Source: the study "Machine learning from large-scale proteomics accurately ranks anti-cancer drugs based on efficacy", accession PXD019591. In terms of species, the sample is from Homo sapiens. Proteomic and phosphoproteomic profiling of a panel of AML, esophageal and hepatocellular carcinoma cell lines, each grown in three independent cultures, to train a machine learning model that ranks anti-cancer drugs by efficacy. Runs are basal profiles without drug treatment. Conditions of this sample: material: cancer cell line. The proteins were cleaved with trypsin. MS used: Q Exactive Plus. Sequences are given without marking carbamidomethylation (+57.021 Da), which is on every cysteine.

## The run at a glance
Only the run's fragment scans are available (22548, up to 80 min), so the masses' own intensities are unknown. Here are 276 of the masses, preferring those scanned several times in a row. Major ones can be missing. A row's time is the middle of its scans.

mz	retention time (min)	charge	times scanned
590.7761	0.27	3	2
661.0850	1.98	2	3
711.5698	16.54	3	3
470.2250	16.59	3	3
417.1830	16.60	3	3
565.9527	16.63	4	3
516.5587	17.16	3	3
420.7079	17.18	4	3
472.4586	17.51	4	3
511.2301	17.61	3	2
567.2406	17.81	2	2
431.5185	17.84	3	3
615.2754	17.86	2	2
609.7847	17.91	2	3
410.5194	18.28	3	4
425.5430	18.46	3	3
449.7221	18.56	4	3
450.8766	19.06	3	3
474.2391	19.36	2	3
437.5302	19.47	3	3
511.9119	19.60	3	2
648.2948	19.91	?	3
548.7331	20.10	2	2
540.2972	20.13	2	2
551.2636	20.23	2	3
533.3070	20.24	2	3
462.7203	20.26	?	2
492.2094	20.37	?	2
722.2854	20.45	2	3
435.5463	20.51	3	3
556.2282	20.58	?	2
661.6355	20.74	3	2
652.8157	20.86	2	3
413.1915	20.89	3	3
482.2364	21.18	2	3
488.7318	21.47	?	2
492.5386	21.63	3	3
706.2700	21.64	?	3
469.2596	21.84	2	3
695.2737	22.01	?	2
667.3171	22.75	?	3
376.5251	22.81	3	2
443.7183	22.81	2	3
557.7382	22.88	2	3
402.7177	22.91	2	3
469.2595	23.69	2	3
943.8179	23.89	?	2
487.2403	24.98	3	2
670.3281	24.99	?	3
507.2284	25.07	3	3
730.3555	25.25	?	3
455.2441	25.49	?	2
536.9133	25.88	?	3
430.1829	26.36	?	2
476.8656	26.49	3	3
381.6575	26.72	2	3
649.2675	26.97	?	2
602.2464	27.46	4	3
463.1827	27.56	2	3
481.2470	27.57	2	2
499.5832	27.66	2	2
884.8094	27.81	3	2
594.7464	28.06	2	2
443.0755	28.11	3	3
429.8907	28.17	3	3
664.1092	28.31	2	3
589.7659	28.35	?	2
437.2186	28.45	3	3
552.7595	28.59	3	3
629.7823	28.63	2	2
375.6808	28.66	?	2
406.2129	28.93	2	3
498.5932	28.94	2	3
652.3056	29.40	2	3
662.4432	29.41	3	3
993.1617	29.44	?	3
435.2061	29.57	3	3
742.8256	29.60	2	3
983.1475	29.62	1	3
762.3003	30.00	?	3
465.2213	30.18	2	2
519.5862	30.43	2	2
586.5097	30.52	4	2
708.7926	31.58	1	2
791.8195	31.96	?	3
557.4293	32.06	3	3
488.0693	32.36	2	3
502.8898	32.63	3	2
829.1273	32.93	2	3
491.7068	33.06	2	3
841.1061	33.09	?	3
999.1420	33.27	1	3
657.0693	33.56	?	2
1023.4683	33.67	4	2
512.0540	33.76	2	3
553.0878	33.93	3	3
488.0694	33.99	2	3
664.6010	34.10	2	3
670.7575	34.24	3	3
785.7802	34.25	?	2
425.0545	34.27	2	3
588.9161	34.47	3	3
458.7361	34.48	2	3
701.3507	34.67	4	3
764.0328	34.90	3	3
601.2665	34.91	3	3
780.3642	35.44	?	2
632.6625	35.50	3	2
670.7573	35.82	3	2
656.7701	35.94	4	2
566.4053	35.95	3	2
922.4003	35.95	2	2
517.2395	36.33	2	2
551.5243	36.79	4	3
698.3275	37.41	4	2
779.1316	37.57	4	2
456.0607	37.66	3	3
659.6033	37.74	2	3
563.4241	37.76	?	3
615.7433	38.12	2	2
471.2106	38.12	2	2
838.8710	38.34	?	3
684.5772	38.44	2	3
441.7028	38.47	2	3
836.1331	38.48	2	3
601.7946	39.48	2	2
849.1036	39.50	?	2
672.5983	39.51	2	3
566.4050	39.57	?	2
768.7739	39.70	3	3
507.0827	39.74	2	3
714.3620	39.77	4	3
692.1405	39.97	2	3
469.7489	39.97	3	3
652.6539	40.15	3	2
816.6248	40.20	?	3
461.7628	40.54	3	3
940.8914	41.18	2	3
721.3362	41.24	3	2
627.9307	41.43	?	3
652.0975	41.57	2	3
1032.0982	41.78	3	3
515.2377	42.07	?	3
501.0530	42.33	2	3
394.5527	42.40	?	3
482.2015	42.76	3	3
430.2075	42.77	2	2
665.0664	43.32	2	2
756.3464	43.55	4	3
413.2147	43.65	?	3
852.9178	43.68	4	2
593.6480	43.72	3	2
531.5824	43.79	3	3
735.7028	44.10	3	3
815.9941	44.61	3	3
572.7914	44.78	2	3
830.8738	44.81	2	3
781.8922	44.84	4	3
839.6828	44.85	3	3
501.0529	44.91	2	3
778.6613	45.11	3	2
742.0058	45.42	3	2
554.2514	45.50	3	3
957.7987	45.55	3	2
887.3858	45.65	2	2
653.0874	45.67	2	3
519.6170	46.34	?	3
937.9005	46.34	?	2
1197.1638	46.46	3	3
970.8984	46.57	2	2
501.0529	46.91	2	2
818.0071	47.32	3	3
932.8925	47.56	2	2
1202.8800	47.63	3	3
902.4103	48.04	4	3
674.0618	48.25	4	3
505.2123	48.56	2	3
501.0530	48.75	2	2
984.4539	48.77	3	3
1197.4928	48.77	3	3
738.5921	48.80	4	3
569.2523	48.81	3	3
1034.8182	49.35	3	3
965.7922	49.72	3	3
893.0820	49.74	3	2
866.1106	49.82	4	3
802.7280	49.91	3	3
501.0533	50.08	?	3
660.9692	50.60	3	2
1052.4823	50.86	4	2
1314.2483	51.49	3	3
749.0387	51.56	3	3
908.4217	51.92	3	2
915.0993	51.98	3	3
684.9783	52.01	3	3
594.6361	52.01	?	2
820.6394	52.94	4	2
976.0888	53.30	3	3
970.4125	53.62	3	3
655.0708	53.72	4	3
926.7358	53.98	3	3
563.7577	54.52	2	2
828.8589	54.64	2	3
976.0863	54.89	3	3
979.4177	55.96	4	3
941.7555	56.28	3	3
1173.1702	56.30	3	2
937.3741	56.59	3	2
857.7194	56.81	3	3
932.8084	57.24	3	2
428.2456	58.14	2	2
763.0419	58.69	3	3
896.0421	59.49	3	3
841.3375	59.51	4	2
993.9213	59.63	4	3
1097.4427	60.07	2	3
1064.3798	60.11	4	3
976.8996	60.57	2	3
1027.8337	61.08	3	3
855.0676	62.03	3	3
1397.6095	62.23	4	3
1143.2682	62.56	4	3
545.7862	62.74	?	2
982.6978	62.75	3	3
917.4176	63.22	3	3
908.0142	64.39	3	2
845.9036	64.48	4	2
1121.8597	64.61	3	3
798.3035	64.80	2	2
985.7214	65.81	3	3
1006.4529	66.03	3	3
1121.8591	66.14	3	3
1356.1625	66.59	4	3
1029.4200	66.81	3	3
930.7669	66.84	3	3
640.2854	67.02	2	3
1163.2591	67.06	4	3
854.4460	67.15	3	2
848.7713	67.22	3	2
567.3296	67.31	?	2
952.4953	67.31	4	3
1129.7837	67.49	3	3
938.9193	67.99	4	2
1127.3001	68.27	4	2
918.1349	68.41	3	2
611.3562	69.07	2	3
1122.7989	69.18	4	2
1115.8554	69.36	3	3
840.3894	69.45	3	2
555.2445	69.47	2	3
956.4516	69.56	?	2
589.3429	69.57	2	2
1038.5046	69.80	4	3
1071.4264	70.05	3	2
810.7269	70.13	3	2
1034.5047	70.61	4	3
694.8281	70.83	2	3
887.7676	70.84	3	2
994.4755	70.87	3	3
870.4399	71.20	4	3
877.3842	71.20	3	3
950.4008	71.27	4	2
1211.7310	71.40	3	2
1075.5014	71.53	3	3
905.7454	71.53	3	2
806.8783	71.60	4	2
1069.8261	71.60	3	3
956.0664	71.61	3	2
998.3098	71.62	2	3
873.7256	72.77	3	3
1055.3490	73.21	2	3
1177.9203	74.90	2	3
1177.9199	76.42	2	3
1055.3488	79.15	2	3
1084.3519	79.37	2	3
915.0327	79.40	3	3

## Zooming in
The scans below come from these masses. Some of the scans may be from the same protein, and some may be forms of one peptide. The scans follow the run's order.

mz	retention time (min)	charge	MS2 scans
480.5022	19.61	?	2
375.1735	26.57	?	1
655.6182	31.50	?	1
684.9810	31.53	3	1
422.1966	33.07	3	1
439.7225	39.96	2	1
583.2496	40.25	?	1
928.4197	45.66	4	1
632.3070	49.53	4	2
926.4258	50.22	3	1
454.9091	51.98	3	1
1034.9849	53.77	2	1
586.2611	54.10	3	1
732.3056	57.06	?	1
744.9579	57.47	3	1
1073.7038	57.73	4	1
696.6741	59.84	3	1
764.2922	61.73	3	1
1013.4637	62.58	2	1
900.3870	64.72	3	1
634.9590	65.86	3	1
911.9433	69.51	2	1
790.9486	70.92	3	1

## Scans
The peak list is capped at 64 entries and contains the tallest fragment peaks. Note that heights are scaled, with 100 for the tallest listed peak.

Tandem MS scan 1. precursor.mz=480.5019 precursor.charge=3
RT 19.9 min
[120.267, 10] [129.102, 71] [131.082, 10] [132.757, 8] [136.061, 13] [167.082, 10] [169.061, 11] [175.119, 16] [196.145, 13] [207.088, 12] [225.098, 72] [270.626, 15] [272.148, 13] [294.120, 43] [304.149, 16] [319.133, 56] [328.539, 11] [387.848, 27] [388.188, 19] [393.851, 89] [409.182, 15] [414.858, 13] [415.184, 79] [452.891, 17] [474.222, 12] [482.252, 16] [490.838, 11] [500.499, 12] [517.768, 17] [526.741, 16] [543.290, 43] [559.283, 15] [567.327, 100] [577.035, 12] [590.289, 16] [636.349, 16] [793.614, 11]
Candidate: HSHS[Phospho]HS[Phospho]PM[Oxidation]STR
Estimated probability: 55%
Competing matches: HSHSHS[Phospho]PM[Oxidation]S[Phospho]TR [15%]; HS[Phospho]HSHS[Phospho]PM[Oxidation]STR [10%]; HSHSHS[Phospho]PM[Oxidation]ST[Phospho]R [5%]
Annotated peaks (best match): 175.119 y1 +R, 304.149 y5++, 225.098 b2 +HS, 543.290 y5-CH4SO, 272.148 y5-CH4SO++, 207.088 b2-H2O

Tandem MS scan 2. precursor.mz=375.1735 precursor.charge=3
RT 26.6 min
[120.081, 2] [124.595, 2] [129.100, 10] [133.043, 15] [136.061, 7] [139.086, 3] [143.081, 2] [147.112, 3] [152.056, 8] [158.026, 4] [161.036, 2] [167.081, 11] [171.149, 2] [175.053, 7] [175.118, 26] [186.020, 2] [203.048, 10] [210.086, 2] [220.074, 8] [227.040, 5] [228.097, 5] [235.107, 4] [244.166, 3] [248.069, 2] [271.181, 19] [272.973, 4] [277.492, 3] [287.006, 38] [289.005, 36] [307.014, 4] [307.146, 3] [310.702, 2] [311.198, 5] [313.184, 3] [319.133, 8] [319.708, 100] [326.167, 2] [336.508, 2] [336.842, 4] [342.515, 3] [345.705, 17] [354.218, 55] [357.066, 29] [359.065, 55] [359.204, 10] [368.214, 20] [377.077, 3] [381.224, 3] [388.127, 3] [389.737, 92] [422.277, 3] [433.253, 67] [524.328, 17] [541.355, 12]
Candidate: CSAS[Phospho]PPLRR
Estimated probability: 99%
Annotated peaks: 175.118 y1 +R, 541.355 y4 +PLR, 271.181 y4++, 319.708 y5++ +P, 248.069 b2 +CS, 524.328 y4-NH3, 354.218 y6-H3PO4++, 389.737 y7-H3PO4++, 433.253 y8-H3PO4++, 388.127 b4-H3PO4, 133.043 a1, 220.074 a2, 342.515 prec-H3PO4+++

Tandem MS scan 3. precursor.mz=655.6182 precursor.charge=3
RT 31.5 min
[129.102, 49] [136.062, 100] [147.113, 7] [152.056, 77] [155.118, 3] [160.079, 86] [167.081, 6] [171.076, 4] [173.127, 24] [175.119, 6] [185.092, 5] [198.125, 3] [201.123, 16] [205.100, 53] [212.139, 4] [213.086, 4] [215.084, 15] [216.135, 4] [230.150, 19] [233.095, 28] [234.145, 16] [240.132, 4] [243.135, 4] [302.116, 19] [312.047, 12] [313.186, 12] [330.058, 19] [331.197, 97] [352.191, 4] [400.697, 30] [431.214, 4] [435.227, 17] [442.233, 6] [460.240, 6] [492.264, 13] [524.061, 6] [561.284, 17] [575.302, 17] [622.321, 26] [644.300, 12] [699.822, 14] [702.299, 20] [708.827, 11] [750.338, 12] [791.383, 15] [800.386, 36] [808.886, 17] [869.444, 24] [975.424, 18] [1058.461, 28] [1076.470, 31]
Candidate: MTSLETKTS[Phospho]DTETEPSK
Estimated probability: 85%
Competing matches: MTSLETKT[Phospho]SDTETEPSK [5%]; MTSLETKTSDT[Phospho]ETEPSK [5%]
Annotated peaks (best match): 147.113 y1 +K, 234.145 y2 +S, 331.197 y3 +P, 460.240 y4 +E, 561.284 y5 +T, 702.299 y12++, 233.095 b2 +MT, 129.102 y1-H2O, 216.135 y2-H2O, 313.186 y3-H2O, 442.233 y4-H2O, 975.424 y9-H3PO4, 1076.470 y10-H3PO4, 215.084 b2-H2O, 302.116 b3-H2O, 205.100 a2, 431.214 int. TSLE

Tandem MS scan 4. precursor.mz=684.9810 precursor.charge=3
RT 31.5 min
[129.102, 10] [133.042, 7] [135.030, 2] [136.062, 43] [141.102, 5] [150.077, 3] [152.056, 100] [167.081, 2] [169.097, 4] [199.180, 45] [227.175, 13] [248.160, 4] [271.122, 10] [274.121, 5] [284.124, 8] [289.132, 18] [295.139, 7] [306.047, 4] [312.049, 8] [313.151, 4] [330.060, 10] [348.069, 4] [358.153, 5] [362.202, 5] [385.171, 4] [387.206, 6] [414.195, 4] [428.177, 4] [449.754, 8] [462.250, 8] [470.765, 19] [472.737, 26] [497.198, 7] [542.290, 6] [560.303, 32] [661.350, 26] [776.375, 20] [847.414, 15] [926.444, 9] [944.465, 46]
Candidate: ILCKS[Phospho]PQSDPADTPTNTK
Estimated probability: 70%
Competing matches: ILCKSPQS[Phospho]DPADTPTNTK [30%]
Annotated peaks (best match): 248.160 y2 +TK, 362.202 y3 +N, 560.303 y5 +PT, 661.350 y6 +T, 776.375 y7 +D, 847.414 y8 +A, 944.465 y9 +P, 472.737 y9++, 227.175 b2 +IL, 387.206 b3 +C, 129.102 y1-H2O, 542.290 y5-H2O, 199.180 a2, 141.102 int. PA-CO, 169.097 int. PA, 274.121 int. LC, 284.124 int. DPA, 289.132 int. CK, 295.139 int. PQS-H2O, 313.151 int. PQS, 385.171 int. PADT, 414.195 int. TPTN, 428.177 int. PQSD, 133.042 imm. C(cam)

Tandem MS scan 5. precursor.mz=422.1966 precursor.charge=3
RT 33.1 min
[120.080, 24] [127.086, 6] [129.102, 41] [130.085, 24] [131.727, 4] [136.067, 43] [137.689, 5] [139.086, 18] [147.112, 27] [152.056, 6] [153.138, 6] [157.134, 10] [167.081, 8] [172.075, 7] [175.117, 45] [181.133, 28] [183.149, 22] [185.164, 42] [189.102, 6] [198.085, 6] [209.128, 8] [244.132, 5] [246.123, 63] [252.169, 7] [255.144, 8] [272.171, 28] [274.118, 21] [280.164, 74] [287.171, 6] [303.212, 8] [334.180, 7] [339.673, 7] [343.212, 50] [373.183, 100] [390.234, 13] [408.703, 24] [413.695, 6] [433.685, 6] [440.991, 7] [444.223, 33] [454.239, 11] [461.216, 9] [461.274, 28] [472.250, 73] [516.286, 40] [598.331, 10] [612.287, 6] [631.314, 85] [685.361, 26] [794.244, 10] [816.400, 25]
Candidate: S[Phospho]PLAMSHASGVK
Estimated probability: 99%
Annotated peaks: 147.112 y1 +K, 390.234 y4 +SGV, 461.274 y5 +A, 598.331 y6 +H, 685.361 y7 +S, 816.400 y8 +M, 408.703 y8++, 444.223 y9++ +A, 129.102 y1-H2O, 130.085 y1-NH3, 334.180 y7-H2O++, 167.081 b2-H3PO4, 280.164 b3-H3PO4, 461.216 b10-H3PO4++

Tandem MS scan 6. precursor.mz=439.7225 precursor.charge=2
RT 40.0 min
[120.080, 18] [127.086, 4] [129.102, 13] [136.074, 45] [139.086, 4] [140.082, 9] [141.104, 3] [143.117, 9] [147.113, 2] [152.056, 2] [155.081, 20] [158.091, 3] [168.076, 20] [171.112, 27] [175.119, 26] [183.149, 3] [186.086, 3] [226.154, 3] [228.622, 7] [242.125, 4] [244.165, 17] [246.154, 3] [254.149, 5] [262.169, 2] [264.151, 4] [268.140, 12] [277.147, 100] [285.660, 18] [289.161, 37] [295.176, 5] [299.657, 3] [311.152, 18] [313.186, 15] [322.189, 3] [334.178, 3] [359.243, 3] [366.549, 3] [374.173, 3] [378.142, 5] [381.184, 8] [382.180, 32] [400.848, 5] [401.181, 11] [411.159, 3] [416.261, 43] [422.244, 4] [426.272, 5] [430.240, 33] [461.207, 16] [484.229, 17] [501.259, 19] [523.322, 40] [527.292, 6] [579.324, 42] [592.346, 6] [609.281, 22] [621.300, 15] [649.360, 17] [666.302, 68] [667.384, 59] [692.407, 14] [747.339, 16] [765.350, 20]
Candidate: IGSPLS[Phospho]PK
Estimated probability: 99%
Annotated peaks: 147.113 y1 +K, 244.165 y2 +P, 411.159 y3 +S[Phospho], 621.300 y5 +PL, 311.152 y5++, 765.350 y7 +GS, 171.112 b2 +IG, 129.102 y1-H2O, 226.154 y2-H2O, 313.186 y3-H3PO4, 426.272 y4-H3PO4, 523.322 y5-H3PO4, 747.339 y7-H2O, 374.173 y7-H2O++, 143.117 a2, 378.142 int. PLS[Phospho]

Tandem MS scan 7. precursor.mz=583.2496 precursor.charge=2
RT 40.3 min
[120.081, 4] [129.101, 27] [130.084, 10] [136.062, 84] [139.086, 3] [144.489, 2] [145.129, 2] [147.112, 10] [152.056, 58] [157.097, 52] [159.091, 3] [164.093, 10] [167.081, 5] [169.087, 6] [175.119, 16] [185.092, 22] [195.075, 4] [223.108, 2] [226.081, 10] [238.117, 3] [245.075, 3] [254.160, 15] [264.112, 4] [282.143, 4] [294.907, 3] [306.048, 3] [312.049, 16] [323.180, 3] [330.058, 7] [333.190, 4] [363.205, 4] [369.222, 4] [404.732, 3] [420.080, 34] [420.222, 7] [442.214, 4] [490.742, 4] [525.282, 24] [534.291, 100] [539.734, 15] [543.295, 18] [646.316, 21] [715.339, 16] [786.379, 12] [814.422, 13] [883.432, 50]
Candidate: SPPAS[Phospho]PESWK
Estimated probability: 99%
Annotated peaks: 147.112 y1 +K, 333.190 y2 +W, 420.222 y3 +S, 646.316 y5 +PE, 539.734 y9++, 185.092 b2 +SP, 282.143 b3 +P, 129.101 y1-H2O, 130.084 y1-NH3, 715.339 y6-H3PO4, 786.379 y7-H3PO4, 883.432 y8-H3PO4, 442.214 y8-H3PO4++, 490.742 y9-H3PO4++, 167.081 b2-H2O, 157.097 a2, 159.091 imm. W

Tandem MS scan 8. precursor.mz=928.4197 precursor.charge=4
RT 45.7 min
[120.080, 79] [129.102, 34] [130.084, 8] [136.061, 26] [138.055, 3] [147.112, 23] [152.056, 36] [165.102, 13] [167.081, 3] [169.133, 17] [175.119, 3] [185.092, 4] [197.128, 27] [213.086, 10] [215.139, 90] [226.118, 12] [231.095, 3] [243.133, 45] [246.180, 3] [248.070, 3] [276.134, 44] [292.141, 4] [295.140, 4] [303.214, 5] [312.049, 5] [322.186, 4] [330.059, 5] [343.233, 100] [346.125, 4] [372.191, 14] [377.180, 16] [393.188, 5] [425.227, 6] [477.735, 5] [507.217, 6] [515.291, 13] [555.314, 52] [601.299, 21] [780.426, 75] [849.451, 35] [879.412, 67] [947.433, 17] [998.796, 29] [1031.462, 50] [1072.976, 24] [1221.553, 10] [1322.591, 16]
Candidate: ELFQTPGHTEESMTDDKITEVSCKS[Phospho]PQPDPVK
Estimated probability: 90%
Annotated peaks: 147.112 y1 +K, 246.180 y2 +V, 343.233 y3 +P, 555.314 y5 +PD, 780.426 y7 +PQ, 947.433 y8 +S[Phospho], 1322.591 y11 +SCK, 1221.553 y21++, 1031.462 y27+++, 243.133 b2 +EL, 129.102 y1-H2O, 130.084 y1-NH3, 849.451 y8-H3PO4, 425.227 y8-H3PO4++, 372.191 b3-H2O, 601.299 b5-H2O, 215.139 a2, 169.133 int. PV-CO, 185.092 int. PD-CO, 197.128 int. PV, 213.086 int. PD, 226.118 int. PQ, 248.070 int. SC, 276.134 int. FQ, 292.141 int. PGH, 346.125 int. EES, 377.180 int. FQT, 393.188 int. TPGH, 120.080 imm. F

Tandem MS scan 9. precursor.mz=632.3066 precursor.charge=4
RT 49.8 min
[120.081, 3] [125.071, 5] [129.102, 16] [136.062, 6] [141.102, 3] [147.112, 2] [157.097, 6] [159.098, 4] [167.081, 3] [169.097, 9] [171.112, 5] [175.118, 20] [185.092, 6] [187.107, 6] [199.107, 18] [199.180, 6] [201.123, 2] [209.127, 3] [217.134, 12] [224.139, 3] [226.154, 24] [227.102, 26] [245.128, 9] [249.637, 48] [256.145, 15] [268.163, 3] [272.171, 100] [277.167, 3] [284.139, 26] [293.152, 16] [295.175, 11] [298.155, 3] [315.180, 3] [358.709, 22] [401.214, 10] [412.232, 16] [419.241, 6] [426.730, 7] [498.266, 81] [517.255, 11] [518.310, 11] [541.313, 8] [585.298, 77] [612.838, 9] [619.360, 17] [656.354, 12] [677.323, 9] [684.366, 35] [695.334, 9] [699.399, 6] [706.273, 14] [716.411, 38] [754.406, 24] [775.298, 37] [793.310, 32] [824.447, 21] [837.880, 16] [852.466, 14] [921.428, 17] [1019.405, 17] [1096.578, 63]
Candidate: KPS[Phospho]PSESPEPWKPFPAVSPEPR
Estimated probability: 90%
Competing matches: KPSPS[Phospho]ESPEPWKPFPAVSPEPR [5%]
Annotated peaks (best match): 175.118 y1 +R, 272.171 y2 +P, 401.214 y3 +E, 498.266 y4 +P, 249.637 y4++, 585.298 y5 +S, 293.152 y5++, 684.366 y6 +V, 426.730 y8++ +PA, 1096.578 y10 +PF, 612.838 y11++ +K, 754.406 y13++ +PW, 226.154 b2 +KP, 706.273 b6, 793.310 b7 +S, 1019.405 b9 +PE, 837.880 b14++, 209.127 b2-NH3, 295.175 b3-H3PO4, 695.334 b7-H3PO4, 775.298 b7-H2O, 921.428 b9-H3PO4, 141.102 int. PA-CO, 157.097 int. PS-CO, 167.081 int. PS-H2O, 169.097 int. PA, 171.112 int. AV, 185.092 int. PS, 187.107 int. VS, 199.107 int. PE-CO, 217.134 int. PF-CO, 227.102 int. PE, 245.128 int. PF, 256.145 int. PW-CO, 268.163 int. PAV, 284.139 int. PW, 315.180 int. WK, 412.232 int. PWK, 656.354 int. PWKPF, 120.081 imm. F

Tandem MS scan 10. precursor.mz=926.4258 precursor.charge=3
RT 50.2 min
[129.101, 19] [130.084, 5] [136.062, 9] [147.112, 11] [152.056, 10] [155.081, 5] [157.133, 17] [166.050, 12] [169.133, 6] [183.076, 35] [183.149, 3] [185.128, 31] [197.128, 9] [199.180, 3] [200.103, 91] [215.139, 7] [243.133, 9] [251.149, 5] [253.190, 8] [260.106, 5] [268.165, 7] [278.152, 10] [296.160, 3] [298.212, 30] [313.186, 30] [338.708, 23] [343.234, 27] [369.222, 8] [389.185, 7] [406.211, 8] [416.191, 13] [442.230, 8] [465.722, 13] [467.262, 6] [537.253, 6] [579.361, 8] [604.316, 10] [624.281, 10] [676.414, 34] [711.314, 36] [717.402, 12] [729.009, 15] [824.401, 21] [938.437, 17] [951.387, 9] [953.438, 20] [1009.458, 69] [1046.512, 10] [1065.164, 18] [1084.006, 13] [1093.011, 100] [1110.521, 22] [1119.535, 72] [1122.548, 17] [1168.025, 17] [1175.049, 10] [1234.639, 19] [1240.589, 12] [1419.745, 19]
Candidate: AQLEPLQQHLQDS[Phospho]QQEISSMQMK
Estimated probability: 99%
Annotated peaks: 147.112 y1 +K, 278.152 y2 +M, 406.211 y3 +Q, 537.253 y4 +M, 624.281 y5 +S, 711.314 y6 +S, 824.401 y7 +I, 953.438 y8 +E, 200.103 b2 +AQ, 313.186 b3 +L, 442.230 b4 +E, 129.101 y1-H2O, 130.084 y1-NH3, 389.185 y3-NH3, 1119.535 y19-H3PO4++, 1240.589 y21-H3PO4++, 183.076 b2-NH3, 296.160 b3-NH3, 467.262 int. PLQQ, 604.316 int. PLQQH, 717.402 int. PLQQHL

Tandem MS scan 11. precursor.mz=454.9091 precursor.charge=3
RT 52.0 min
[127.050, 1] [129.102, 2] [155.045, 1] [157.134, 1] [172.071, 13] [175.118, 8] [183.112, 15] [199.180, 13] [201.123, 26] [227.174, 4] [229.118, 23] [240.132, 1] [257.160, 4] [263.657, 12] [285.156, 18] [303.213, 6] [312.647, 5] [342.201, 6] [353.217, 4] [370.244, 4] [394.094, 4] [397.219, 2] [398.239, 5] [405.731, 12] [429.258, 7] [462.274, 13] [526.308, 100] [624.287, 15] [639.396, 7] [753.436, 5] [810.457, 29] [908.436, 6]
Candidate: LDLLGNLPGS[Phospho]KR
Estimated probability: 99%
Annotated peaks: 175.118 y1 +R, 303.213 y2 +K, 624.287 y5 +PGS[Phospho], 312.647 y5++, 908.436 y8 +GNL, 229.118 b2 +LD, 342.201 b3 +L, 429.258 y4-H3PO4, 526.308 y5-H3PO4, 263.657 y5-H3PO4++, 639.396 y6-H3PO4, 753.436 y7-H3PO4, 810.457 y8-H3PO4, 405.731 y8-H3PO4++, 462.274 y9-H3PO4++, 201.123 a2, 172.071 int. GN, 199.180 int. LL-CO, 227.174 int. LL, 285.156 int. LGN, 398.239 int. LLGN

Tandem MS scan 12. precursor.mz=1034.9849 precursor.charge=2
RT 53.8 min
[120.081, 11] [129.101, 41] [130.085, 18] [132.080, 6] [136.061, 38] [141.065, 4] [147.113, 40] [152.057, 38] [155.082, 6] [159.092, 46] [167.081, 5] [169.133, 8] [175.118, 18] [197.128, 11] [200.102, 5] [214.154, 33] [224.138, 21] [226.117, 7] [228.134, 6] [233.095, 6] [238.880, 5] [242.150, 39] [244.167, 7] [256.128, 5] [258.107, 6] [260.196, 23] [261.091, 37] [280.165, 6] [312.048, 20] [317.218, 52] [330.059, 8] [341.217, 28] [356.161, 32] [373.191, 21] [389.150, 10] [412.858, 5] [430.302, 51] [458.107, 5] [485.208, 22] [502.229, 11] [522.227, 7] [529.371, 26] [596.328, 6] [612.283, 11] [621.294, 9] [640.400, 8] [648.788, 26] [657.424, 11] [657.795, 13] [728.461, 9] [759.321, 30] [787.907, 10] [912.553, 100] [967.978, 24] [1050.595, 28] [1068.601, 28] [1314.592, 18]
Candidate: QLMEQDASSS[Phospho]PSAQVIGLK
Estimated probability: 75%
Competing matches: QLMEQDASS[Phospho]SPSAQVIGLK [20%]; QLMEQDAS[Phospho]SSPSAQVIGLK [5%]
Annotated peaks (best match): 147.113 y1 +K, 260.196 y2 +L, 317.218 y3 +G, 430.302 y4 +I, 529.371 y5 +V, 657.424 y6 +Q, 728.461 y7 +A, 912.553 y9 +PS, 242.150 b2 +QL, 373.191 b3 +M, 502.229 b4 +E, 129.101 y1-H2O, 130.085 y1-NH3, 640.400 y6-NH3, 1068.601 y11-H3PO4, 224.138 b2-H2O, 356.161 b3-NH3, 485.208 b4-NH3, 612.283 b5-H2O, 214.154 a2, 200.102 int. AQ, 228.134 int. QV, 233.095 int. ME-CO, 256.128 int. PSA, 258.107 int. EQ, 261.091 int. ME, 341.217 int. QVI, 389.150 int. MEQ

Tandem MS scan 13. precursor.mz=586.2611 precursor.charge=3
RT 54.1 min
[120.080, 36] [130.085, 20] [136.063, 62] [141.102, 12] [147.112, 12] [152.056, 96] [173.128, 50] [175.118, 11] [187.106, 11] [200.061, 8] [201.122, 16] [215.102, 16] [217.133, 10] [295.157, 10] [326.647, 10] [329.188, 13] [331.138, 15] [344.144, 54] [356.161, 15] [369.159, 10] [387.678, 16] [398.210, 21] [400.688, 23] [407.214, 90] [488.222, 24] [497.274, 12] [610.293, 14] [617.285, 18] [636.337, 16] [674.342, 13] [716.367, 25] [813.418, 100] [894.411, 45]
Candidate: IPAS[Phospho]QTS[Phospho]VPFDHLGK
Estimated probability: 25%
Competing matches: IPAS[Phospho]QT[Phospho]SVPFDHLGK [25%]; IPASQT[Phospho]S[Phospho]VPFDHLGK [10%]
Annotated peaks (best match): 147.112 y1 +K, 716.367 y6, 813.418 y7 +P, 407.214 y7++, 130.085 y1-NH3, 187.106 y2-NH3, 398.210 y7-H2O++, 120.080 imm. F

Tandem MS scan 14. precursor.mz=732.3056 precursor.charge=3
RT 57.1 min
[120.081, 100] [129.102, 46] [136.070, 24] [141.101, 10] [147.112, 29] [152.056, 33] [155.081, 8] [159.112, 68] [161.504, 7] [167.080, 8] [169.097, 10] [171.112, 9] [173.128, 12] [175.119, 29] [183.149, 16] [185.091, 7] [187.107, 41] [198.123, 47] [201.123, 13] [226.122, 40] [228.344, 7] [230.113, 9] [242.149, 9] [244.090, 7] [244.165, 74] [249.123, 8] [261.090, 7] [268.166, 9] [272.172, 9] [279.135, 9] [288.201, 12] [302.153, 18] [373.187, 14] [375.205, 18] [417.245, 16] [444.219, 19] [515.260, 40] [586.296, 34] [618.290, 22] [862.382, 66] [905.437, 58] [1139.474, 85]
Candidate: SVASNQS[Phospho]EMEFSSLQDMPK
Estimated probability: 35%
Competing matches: SVAS[Phospho]NQSEMEFSSLQDMPK [25%]; SVASNQSEMEFSS[Phospho]LQDMPK [20%]; SVASNQSEMEFS[Phospho]SLQDMPK [10%]
Annotated peaks (best match): 147.112 y1 +K, 244.165 y2 +P, 375.205 y3 +M, 618.290 y5 +QD, 905.437 y8 +SSL, 187.107 b2 +SV, 129.102 y1-H2O, 444.219 y8-H2O++, 169.097 b2-H2O, 159.112 a2, 120.081 imm. F

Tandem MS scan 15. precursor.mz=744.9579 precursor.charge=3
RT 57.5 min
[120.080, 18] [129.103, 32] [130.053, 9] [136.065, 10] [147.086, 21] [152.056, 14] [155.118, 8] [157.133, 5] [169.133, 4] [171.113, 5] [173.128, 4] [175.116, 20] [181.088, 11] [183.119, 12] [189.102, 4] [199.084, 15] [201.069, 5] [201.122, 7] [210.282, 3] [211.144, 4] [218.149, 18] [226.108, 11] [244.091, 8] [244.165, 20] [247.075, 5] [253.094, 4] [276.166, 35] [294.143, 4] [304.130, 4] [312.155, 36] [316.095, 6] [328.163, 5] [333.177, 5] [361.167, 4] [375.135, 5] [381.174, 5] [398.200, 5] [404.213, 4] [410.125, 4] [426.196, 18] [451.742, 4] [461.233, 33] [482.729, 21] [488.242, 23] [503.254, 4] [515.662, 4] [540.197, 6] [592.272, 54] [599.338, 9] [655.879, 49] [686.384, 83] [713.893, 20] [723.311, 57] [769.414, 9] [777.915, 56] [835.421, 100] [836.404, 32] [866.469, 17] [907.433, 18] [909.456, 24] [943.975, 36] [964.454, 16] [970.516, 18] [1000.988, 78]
Candidate: KSSLDS[Phospho]NSS[Phospho]EMAIMMGADAK
Estimated probability: 20%
Competing matches: KS[Phospho]SLDSNSS[Phospho]EMAIMMGADAK [10%]; KSSLDSNS[Phospho]S[Phospho]EMAIMMGADAK [10%]; KSS[Phospho]LDSNSS[Phospho]EMAIMMGADAK [10%]
Annotated peaks (best match): 218.149 y2 +AK, 333.177 y3 +D, 404.213 y4 +A, 461.233 y5 +G, 592.272 y6 +M, 723.311 y7 +M, 836.404 y8 +I, 907.433 y9 +A, 129.103 y1-H2O, 201.122 y2-NH3

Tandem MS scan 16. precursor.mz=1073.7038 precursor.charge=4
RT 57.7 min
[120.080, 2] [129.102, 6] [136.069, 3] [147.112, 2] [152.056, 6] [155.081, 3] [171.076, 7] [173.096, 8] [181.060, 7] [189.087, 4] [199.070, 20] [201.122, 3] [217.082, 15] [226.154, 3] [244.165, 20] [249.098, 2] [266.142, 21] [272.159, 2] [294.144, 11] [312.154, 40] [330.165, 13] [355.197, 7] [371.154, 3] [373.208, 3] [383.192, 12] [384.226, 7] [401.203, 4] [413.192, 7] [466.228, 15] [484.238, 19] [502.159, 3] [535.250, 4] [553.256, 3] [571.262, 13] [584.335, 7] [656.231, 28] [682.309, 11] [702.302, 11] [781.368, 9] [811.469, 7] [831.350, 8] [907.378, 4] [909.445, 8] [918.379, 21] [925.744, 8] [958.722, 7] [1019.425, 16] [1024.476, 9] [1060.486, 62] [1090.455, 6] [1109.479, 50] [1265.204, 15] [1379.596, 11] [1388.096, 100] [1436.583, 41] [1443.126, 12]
Candidate: ESLATSEMSAFHQPGPCEDPSCLTHGDYYDNLSLAS[Phospho]PK
Estimated probability: 80%
Competing matches: ESLATSEMSAFHQPGPCEDPSCLTHGDYYDNLS[Phospho]LASPK [5%]
Annotated peaks (best match): 147.112 y1 +K, 244.165 y2 +P, 909.445 y8, 1024.476 y9 +D, 1109.479 y19++, 217.082 b2 +ES, 330.165 b3 +L, 401.203 b4 +A, 129.102 y1-H2O, 226.154 y2-H2O, 384.226 y4-H3PO4, 584.335 y6-H3PO4, 811.469 y8-H3PO4, 781.368 y14-H3PO4++, 1060.486 y19-H3PO4++, 1388.096 y25-H3PO4++, 199.070 b2-H2O, 312.154 b3-H2O, 383.192 b4-H2O, 484.238 b5-H2O, 831.350 b8-H2O, 918.379 b9-H2O, 907.378 b17-NH3++, 189.087 a2, 373.208 a4, 155.081 int. PG, 201.122 int. SL, 272.159 int. SLA, 413.192 int. FHQ, 502.159 int. PCED, 656.231 int. PGPCED, 120.080 imm. F

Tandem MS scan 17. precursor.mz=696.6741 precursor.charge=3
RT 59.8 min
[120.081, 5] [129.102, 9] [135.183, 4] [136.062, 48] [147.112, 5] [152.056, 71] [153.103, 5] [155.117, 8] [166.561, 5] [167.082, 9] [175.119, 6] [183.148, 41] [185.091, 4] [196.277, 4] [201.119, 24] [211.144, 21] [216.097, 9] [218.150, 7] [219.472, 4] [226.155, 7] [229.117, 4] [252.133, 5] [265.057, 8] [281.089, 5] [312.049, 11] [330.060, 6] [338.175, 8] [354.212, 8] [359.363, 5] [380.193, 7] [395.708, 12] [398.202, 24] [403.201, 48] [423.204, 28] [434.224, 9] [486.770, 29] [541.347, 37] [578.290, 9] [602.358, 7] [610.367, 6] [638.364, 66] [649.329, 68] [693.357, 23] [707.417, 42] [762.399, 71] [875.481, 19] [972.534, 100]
Candidate: SLSQPT[Phospho]PPPMPILSQSEAK
Estimated probability: 40%
Competing matches: SLS[Phospho]QPTPPPMPILSQSEAK [25%]; S[Phospho]LSQPTPPPMPILSQSEAK [20%]
Annotated peaks (best match): 147.112 y1 +K, 218.150 y2 +A, 434.224 y4 +SE, 762.399 y7 +LSQ, 875.481 y8 +I, 972.534 y9 +P, 486.770 y9++, 129.102 y1-H2O, 398.202 b4-H2O, 693.357 b7-H3PO4, 423.204 int. PPPM

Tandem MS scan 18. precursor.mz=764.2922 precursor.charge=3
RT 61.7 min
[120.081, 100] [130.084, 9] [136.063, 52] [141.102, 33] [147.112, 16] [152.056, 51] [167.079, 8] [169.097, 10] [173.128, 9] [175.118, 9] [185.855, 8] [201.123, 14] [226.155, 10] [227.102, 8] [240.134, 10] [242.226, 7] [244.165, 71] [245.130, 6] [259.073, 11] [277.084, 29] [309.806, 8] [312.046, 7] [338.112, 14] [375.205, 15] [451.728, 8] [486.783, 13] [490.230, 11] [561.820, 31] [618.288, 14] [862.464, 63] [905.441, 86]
Candidate: S[Phospho]VASNQS[Phospho]EM[Oxidation]EFSSLQDMPK
Estimated probability: 45%
Competing matches: S[Phospho]VAS[Phospho]NQSEM[Oxidation]EFSSLQDMPK [30%]
Annotated peaks (best match): 147.112 y1 +K, 244.165 y2 +P, 375.205 y3 +M, 490.230 y4 +D, 618.288 y5 +Q, 905.441 y8 +SSL, 338.112 b3 +S[Phospho]VA, 130.084 y1-NH3, 226.155 y2-H2O, 169.097 b2-H3PO4, 240.134 b3-H3PO4, 173.128 int. SL-CO, 201.123 int. SL, 259.073 int. EM[Oxidation]-H2O, 277.084 int. EM[Oxidation], 120.081 imm. F

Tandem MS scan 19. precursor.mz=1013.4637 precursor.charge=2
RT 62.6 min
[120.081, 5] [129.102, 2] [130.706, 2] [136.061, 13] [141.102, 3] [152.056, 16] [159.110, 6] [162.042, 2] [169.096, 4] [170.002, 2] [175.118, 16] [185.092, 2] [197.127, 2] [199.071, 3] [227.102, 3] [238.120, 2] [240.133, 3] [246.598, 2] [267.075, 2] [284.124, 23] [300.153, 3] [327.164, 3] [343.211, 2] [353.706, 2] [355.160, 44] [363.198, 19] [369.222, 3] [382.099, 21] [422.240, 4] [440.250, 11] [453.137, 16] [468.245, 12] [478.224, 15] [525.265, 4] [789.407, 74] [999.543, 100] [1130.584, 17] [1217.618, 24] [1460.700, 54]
Candidate: S[Phospho]VDAIGGESMPIPTIDTSR
Estimated probability: 99%
Annotated peaks: 175.118 y1 +R, 363.198 y3 +TS, 478.224 y4 +D, 789.407 y7 +PTI, 999.543 y9 +PI, 1130.584 y10 +M, 1217.618 y11 +S, 1460.700 y14 +GGE, 267.075 b2 +S[Phospho]V, 382.099 b3 +D, 453.137 b4 +A, 169.096 b2-H3PO4, 284.124 b3-H3PO4, 355.160 b4-H3PO4, 468.245 b5-H3PO4, 525.265 b6-H3PO4, 300.153 int. DAI

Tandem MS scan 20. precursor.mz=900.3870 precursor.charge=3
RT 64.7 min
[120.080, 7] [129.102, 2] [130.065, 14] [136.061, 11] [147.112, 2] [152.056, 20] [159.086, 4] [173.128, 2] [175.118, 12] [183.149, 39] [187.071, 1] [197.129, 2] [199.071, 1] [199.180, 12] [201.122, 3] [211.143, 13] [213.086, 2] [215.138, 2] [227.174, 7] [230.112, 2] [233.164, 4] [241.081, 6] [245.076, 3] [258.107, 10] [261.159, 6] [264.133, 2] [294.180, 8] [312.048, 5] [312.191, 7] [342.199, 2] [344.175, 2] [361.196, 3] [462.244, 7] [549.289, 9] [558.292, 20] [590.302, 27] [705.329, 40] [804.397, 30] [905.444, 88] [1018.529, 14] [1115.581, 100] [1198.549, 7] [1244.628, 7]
Candidate: ILDEDS[Phospho]WSDGEQEPITVDQTWR
Estimated probability: 55%
Competing matches: ILDEDSWS[Phospho]DGEQEPITVDQTWR [40%]
Annotated peaks (best match): 175.118 y1 +R, 361.196 y2 +W, 462.244 y3 +T, 590.302 y4 +Q, 705.329 y5 +D, 804.397 y6 +V, 905.444 y7 +T, 1018.529 y8 +I, 1115.581 y9 +P, 558.292 y9++, 1244.628 y10 +E, 227.174 b2 +IL, 342.199 b3 +D, 549.289 y9-H2O++, 199.180 a2, 173.128 int. TV-CO, 183.149 int. PI-CO, 187.071 int. GE, 197.129 int. IT-H2O, 201.122 int. TV, 211.143 int. PI, 215.138 int. IT, 230.112 int. QT, 245.076 int. DE, 258.107 int. EQ, 294.180 int. PIT-H2O, 312.191 int. PIT

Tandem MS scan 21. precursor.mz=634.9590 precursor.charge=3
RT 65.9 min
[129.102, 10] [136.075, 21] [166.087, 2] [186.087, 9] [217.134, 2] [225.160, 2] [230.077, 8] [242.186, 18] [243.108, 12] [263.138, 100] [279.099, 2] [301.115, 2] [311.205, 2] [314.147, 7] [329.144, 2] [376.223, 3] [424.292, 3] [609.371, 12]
Candidate: KLS[Phospho]LGQYDNDAGGQLPF
Estimated probability: 85%
Annotated peaks: 166.087 y1 +F, 263.138 y2 +P, 376.223 y3 +L, 242.186 b2 +KL, 225.160 b2-NH3, 311.205 b3-H3PO4, 424.292 b4-H3PO4, 609.371 b6-H3PO4, 186.087 int. GQ, 230.077 int. DN, 243.108 int. GGQ, 279.099 int. YD, 301.115 int. NDA, 314.147 int. AGGQ, 136.075 imm. Y

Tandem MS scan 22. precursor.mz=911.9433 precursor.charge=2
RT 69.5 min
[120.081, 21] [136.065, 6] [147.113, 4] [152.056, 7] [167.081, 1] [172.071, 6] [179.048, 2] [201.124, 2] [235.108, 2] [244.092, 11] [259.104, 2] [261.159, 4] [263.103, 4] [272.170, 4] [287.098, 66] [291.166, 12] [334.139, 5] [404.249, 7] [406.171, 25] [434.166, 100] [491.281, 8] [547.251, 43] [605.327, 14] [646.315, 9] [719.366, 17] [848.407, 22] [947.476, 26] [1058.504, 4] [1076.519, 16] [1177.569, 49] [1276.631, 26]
Candidate: [Carbamyl]-GADFLVTEVENGGSLGSK
Estimated probability: 90%
Annotated peaks: 147.113 y1 +K, 291.166 y3 +GS, 404.249 y4 +L, 491.281 y5 +S, 605.327 y7 +GG, 719.366 y8 +N, 848.407 y9 +E, 947.476 y10 +V, 1076.519 y11 +E, 1177.569 y12 +T, 1276.631 y13 +V, 172.071 b2 +[Carbamyl]-GA, 287.098 b3 +D, 434.166 b4 +F, 547.251 b5 +L, 646.315 b6 +V, 1058.504 y11-H2O, 259.104 a3, 406.171 a4, 201.124 int. VT, 235.108 int. DF-CO, 244.092 int. EN, 261.159 int. FL, 263.103 int. DF, 334.139 int. ADF, 120.081 imm. F

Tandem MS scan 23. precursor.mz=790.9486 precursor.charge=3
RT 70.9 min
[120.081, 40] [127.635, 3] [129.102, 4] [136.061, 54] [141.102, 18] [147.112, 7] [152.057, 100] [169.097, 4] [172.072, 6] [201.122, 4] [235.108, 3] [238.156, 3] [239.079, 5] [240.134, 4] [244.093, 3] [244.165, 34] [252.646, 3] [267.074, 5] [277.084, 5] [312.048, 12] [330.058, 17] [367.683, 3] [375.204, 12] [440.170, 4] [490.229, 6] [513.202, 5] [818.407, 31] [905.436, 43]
Candidate: S[Phospho]VAS[Phospho]NQS[Phospho]EM[Oxidation]EFSSLQDMPK
Estimated probability: 85%
Annotated peaks: 147.112 y1 +K, 244.165 y2 +P, 375.204 y3 +M, 490.229 y4 +D, 818.407 y7 +SLQ, 905.436 y8 +S, 267.074 b2 +S[Phospho]V, 129.102 y1-H2O, 169.097 b2-H3PO4, 240.134 b3-H3PO4, 239.079 a2, 201.122 int. SL, 235.108 int. FS, 244.093 int. QD, 277.084 int. EM[Oxidation], 120.081 imm. F

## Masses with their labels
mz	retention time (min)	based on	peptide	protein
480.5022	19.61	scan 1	HSHS[Phospho]HS[Phospho]PM[Oxidation]STR (site uncertain)	TRA2B
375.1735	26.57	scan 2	CSAS[Phospho]PPLRR	MKI67
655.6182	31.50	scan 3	MTSLETKTS[Phospho]DTETEPSK (site uncertain)	MKI67
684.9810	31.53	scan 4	ILCKS[Phospho]PQSDPADTPTNTK (site uncertain)	MKI67
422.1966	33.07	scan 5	S[Phospho]PLAMSHASGVK	KNOP1
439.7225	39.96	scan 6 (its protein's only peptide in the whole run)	IGSPLS[Phospho]PK	LARP1B (rests on one peptide)
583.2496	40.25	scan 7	SPPAS[Phospho]PESWK	CHAMP1
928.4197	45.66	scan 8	ELFQTPGHTEESMTDDKITEVSCKS[Phospho]PQPDPVK	MKI67
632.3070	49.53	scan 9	KPS[Phospho]PSESPEPWKPFPAVSPEPR (site uncertain)	CHAMP1
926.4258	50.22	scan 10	AQLEPLQQHLQDS[Phospho]QQEISSMQMK	EPS15
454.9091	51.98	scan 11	LDLLGNLPGS[Phospho]KR	MKI67
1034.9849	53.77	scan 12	QLMEQDASSS[Phospho]PSAQVIGLK (site uncertain)	OSBPL3
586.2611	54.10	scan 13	IPAS[Phospho]QTS[Phospho]VPFDHLGK (only a guess)	CSNK1E, if the peptide is right
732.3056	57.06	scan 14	SVASNQS[Phospho]EMEFSSLQDMPK (site uncertain)	CCAR2
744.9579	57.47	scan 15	KSSLDS[Phospho]NSS[Phospho]EMAIMMGADAK (only a guess)	DENND4C, if the peptide is right
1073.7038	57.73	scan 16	ESLATSEMSAFHQPGPCEDPSCLTHGDYYDNLSLAS[Phospho]PK (site uncertain)	LIMD1
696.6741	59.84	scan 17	SLSQPT[Phospho]PPPMPILSQSEAK (site uncertain)	MACF1
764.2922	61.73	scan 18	S[Phospho]VASNQS[Phospho]EM[Oxidation]EFSSLQDMPK (only a guess)	CCAR2, if the peptide is right
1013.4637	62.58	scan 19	S[Phospho]VDAIGGESMPIPTIDTSR	PAPOLG
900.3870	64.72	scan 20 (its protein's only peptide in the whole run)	ILDEDS[Phospho]WSDGEQEPITVDQTWR (site uncertain)	KANSL2 (rests on one peptide)
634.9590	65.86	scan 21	KLS[Phospho]LGQYDNDAGGQLPF	TNS3
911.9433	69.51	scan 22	[Carbamyl]-GADFLVTEVENGGSLGSK	PKM
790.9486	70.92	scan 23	S[Phospho]VAS[Phospho]NQS[Phospho]EM[Oxidation]EFSSLQDMPK	CCAR2

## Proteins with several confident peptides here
- Scans 2, 3, 4, 8 and 11: 5 peptides of Proliferation marker protein Ki-67 (MKI67, P46013). These scans cover residues 824-832, 851-867, 1857-1874, 1928-1939 and 1959-1990 of its 3256 residues.
- Scans 7 and 9: 2 peptides of Chromosome alignment-maintaining phosphoprotein 1 (CHAMP1, Q96JM3). These scans cover residues 280-301 and 382-391 of its 812 residues.